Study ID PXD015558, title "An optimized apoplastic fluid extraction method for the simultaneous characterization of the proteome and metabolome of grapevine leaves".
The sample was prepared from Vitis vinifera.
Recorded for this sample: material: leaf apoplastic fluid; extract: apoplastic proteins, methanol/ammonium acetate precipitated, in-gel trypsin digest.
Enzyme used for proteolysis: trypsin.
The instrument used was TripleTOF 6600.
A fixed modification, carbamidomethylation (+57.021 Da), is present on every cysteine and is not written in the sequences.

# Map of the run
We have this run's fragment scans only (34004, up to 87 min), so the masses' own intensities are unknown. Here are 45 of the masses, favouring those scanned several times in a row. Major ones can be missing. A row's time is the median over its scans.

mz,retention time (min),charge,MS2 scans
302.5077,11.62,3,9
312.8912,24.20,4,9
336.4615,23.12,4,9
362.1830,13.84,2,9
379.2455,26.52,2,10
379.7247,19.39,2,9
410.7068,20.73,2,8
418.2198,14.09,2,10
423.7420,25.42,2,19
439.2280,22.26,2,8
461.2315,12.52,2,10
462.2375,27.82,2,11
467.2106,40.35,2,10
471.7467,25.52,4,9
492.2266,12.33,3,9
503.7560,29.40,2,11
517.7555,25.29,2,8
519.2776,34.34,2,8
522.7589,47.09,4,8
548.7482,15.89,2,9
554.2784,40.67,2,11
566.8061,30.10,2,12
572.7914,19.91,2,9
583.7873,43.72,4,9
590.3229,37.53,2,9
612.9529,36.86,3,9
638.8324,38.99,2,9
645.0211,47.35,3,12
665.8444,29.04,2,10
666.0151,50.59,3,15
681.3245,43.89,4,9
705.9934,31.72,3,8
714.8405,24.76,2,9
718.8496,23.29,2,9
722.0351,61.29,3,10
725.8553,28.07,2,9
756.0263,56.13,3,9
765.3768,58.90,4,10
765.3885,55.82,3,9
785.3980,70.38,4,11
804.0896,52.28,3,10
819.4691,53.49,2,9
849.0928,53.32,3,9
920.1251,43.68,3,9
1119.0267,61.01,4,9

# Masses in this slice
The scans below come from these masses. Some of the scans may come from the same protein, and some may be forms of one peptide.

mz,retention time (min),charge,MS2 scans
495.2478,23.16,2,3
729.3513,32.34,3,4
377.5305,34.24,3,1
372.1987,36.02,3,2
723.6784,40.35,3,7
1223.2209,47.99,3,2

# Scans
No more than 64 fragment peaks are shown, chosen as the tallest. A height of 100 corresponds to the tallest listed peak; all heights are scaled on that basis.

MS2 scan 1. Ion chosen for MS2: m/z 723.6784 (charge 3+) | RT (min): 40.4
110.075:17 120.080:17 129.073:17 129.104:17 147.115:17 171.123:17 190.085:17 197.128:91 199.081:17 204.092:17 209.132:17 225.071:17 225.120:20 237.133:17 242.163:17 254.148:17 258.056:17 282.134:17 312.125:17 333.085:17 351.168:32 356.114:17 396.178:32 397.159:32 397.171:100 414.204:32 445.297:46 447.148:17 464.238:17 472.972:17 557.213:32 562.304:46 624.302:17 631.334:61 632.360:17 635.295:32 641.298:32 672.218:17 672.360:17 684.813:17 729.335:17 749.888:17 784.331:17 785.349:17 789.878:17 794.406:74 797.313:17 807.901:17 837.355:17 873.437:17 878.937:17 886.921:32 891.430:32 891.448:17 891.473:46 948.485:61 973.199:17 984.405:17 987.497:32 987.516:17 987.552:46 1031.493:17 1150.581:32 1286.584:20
Labelled peaks:
397.171	b4
197.128	a2
794.406	y7
631.334	y6
948.485	y9
414.204	int. GENL
557.213	b5
635.295	y12-NH3++
886.921	y16++
225.120	b2
1286.584	y12
129.104	y1-H2O
147.115	y1
254.148	a3
282.134	b3
333.085	int. GDC
684.813	y13-NH3++
749.888	y14++
784.331	b7
873.437	y8-H2O
891.448	y8
Suggested sequence: [Gln->pyro-Glu]-QIGDCNLVHSNGPYGENLAK, probability 99%
Source protein: SCP domain-containing protein (VitviT2T_003826, A0ABY9BN83)

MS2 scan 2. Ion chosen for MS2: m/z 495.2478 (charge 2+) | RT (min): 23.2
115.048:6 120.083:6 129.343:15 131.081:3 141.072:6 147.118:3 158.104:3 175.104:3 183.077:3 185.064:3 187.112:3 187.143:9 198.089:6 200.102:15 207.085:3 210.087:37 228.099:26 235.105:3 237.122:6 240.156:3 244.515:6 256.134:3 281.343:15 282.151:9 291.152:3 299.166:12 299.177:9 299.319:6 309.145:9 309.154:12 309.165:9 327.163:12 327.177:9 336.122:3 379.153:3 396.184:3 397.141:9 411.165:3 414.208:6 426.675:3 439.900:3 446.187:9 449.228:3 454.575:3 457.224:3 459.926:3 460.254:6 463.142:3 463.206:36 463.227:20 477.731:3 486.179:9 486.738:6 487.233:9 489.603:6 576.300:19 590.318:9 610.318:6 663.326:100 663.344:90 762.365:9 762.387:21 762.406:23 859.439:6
Labelled peaks:
663.326	y6
210.087	b2-H2O
463.206	y4
228.099	b2
762.387	y7
576.300	y5
200.102	a2
309.154	b3-H2O
327.163	b3
299.177	a3
446.187	y4-NH3
414.208	b4
486.738	prec-NH3++
187.112	int. SV
396.184	b4-H2O
Suggested sequence: [Delta:H(2)C(2)]-NSVSLGCAR, probability 90%
Source protein: SCP domain-containing protein (VitviT2T_003826, A0ABY9BN83)

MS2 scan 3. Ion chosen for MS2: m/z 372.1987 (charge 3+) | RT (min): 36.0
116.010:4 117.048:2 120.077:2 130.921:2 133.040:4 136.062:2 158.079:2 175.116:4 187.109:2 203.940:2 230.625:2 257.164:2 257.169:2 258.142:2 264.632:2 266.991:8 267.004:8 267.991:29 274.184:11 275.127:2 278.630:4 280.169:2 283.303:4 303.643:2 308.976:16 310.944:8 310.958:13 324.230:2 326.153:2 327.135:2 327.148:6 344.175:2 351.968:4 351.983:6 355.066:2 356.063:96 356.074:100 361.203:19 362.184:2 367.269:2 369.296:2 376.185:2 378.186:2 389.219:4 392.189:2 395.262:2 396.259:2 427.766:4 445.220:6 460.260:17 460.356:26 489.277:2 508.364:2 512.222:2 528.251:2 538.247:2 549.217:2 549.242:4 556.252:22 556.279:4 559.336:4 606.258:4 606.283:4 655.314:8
Labelled peaks:
556.252	b4
361.203	y2
460.260	y3
655.314	b5
327.148	b2
175.116	y1
278.630	b4++
559.336	y4
280.169	y4++
344.175	y2-NH3
528.251	a4
538.247	b4-H2O
Suggested sequence: [Delta:H(2)C(2)]-HYTQVVWR, probability 85%
Source protein: SCP domain-containing protein (VitviT2T_003826, A0ABY9BN83)

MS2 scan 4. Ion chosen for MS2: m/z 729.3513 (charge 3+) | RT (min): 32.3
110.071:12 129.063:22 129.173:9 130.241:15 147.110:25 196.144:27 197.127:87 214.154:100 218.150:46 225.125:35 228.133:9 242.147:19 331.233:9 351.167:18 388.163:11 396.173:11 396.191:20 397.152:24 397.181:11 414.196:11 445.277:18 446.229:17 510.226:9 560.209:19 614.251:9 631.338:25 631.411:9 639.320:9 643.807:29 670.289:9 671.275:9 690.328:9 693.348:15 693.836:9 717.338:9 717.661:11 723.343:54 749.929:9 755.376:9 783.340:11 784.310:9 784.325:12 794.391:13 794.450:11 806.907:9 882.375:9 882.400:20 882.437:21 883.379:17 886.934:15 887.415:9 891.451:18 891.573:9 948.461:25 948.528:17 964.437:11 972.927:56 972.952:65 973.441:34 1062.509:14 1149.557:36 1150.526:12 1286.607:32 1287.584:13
Relative to scan 1, the neutral mass is about 17.02 Da heavier. Recurring here: scan 1's y1, y6, y7, y8, y12 and y16++. Shifted by that mass: scan 1's b4 to 414.196.
Labelled peaks:
214.154	a2
972.952	y18++
723.343	prec-H2O+++
218.150	y2
1149.557	y11
225.125	b2-NH3
973.441	y18++ iso1
1286.607	y12
643.807	y12++
147.110	y1
631.338	y6
948.461	y9
396.191	b4-H2O
882.400	b8-H2O
242.147	b2
891.451	y8
445.277	y4
883.379	b8-NH3
446.229	y8++
693.348	y13++
886.934	y16++
1062.509	y10
794.391	y7
110.071	Imm-H
784.325	b7-NH3
388.163	int. CNL
397.181	b4-NH3
414.196	b4
783.340	b7-H2O
964.437	y18-NH3++
228.133	int. NL
331.233	y3
510.226	b9-H2O++
806.907	y15++
Suggested sequence: QIGDCNLVHSNGPYGENLAK, probability 99%
Source protein: SCP domain-containing protein (VitviT2T_003826, A0ABY9BN83)

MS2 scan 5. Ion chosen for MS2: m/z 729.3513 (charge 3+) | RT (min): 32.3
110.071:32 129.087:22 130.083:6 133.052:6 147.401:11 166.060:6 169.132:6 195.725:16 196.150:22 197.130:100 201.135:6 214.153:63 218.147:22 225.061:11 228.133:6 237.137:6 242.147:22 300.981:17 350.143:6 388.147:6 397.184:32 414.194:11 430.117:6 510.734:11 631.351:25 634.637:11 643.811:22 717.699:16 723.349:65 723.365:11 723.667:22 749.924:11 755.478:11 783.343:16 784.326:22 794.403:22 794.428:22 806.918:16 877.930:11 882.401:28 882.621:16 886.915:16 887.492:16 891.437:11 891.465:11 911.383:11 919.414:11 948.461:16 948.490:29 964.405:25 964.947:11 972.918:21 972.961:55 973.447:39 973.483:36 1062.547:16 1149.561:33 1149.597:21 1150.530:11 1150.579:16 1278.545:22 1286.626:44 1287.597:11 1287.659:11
The same precursor as scan 4 and at about the same time. The peaks in common include that scan's y7, y8, y11, y12, y12++, y15++, y16++ and y18++.
Labelled peaks:
723.349	prec-H2O+++
214.153	a2
972.961	y18++
1286.626	y12
973.447	y18++ iso1
1149.561	y11
397.184	b4-NH3
110.071	Imm-H
948.490	y9
882.401	b8-H2O
631.351	y6
964.405	y18-NH3++
218.147	y2
242.147	b2
643.811	y12++
723.667	prec-NH3+++
784.326	b7-NH3
794.403	y7
1278.545	b12-NH3
783.343	b7-H2O
806.918	y15++
886.915	y16++
1062.547	y10
1150.579	y11 iso1
414.194	b4
510.734	b9-NH3++
877.930	y16-H2O++
891.465	y8
919.414	b17-H2O++
130.083	y1-NH3
228.133	int. NL
237.137	int. VH
350.143	int. YGE
Suggested sequence: QIGDCNLVHSNGPYGENLAK, probability 99%
Source protein: SCP domain-containing protein (VitviT2T_003826, A0ABY9BN83)

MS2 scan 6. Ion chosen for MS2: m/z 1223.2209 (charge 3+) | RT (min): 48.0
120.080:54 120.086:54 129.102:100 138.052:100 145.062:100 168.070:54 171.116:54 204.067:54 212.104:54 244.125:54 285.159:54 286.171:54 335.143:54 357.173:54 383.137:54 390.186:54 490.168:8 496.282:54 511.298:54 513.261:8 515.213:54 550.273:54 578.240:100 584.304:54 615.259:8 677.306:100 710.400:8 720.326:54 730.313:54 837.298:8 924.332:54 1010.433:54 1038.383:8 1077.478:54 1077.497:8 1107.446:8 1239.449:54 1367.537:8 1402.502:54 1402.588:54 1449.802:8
Labelled peaks:
145.062	b2
578.240	y5
677.306	y6
120.080	Imm-F
244.125	int. TAA
285.159	int. AVN
335.143	y2
924.332	y8
1010.433	y17++
1239.449	y11
1402.588	y12
1038.383	y9
1107.446	y10-H2O
Suggested sequence: GSGSFTGTAAVNLWVAEKPNYDYNSNSCVGGECR, probability 90%
Source protein: SCP domain-containing protein (VitviT2T_003826, A0ABY9BN83)

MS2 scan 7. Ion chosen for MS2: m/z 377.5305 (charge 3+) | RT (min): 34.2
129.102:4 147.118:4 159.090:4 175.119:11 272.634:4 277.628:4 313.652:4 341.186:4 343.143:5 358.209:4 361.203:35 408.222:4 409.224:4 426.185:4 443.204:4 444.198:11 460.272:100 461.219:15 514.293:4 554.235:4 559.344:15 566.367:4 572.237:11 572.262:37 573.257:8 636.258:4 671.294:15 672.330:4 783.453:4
Against scan 3, the neutral mass is about 16.00 Da heavier. The peaks in common include that scan's y1, y2, y3 and y4. Moved by the same mass: scan 3's b2 to 343.143, b4 to 572.237, b5 to 671.294.
Labelled peaks:
460.272	y3
361.203	y2
559.344	y4
671.294	b5
175.119	y1
444.198	b3
572.237	b4
343.143	b2
159.090	Imm-W
277.628	b4-H2O++
426.185	b3-H2O
554.235	b4-H2O
Suggested sequence: [Acetyl]-HYTQVVWR, probability 85%
Source protein: SCP domain-containing protein (VitviT2T_003826, A0ABY9BN83)

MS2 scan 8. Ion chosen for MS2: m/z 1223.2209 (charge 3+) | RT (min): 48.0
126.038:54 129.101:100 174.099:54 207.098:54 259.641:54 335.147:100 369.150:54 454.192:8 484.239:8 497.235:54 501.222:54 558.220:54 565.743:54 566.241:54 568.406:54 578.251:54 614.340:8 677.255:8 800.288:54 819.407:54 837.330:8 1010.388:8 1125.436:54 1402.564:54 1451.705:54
The same precursor as scan 6 and at about the same time. The peaks in common include scan 6's y2, y5 and y12.
Labelled peaks:
335.147	y2
578.251	y5
1125.436	y10
1402.564	y12
1451.705	y25++
837.330	y7
1010.388	y17++
Suggested sequence: GSGSFTGTAAVNLWVAEKPNYDYNSNSCVGGECR, probability 60%
Source protein: SCP domain-containing protein (VitviT2T_003826, A0ABY9BN83), if the peptide is right

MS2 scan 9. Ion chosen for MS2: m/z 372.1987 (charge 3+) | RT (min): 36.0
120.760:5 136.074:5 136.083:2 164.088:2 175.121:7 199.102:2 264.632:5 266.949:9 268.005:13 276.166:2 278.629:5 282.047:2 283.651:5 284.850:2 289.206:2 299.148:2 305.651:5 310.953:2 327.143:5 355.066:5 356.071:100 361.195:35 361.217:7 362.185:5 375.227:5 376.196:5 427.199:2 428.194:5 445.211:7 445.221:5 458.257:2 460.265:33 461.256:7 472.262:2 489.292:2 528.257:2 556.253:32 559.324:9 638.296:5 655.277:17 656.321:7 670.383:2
Same precursor as scan 3 and at about the same time. Recurring here: scan 3's b2, b4, b4++, y1, y2, y3 and y4.
Labelled peaks:
361.195	y2
460.265	y3
556.253	b4
559.324	y4
175.121	y1
136.074	Imm-Y
278.629	b4++
327.143	b2
428.194	b3
638.296	b5-NH3
136.083	a1
164.088	b1
299.148	a2
528.257	a4
670.383	y5-NH3
Suggested sequence: [Delta:H(2)C(2)]-HYTQVVWR, probability 85%
Source protein: SCP domain-containing protein (VitviT2T_003826, A0ABY9BN83)

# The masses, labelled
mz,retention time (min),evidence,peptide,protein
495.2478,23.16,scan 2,[Delta:H(2)C(2)]-NSVSLGCAR,SCP domain-containing protein (A0ABY9BN83)
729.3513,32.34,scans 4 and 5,QIGDCNLVHSNGPYGENLAK,SCP domain-containing protein (A0ABY9BN83)
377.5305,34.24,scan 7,[Acetyl]-HYTQVVWR,SCP domain-containing protein (A0ABY9BN83)
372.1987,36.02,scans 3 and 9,[Delta:H(2)C(2)]-HYTQVVWR,SCP domain-containing protein (A0ABY9BN83)
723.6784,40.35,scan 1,[Gln->pyro-Glu]-QIGDCNLVHSNGPYGENLAK,SCP domain-containing protein (A0ABY9BN83)
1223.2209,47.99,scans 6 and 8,GSGSFTGTAAVNLWVAEKPNYDYNSNSCVGGECR,SCP domain-containing protein (A0ABY9BN83)

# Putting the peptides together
- Scans 1, 2, 3, 4, 5, 6, 7 and 9: 4 peptides of SCP domain-containing protein (VitviT2T_003826, A0ABY9BN83). These scans cover residues 65-135 of its 161 residues. Scan 8 may belong here too.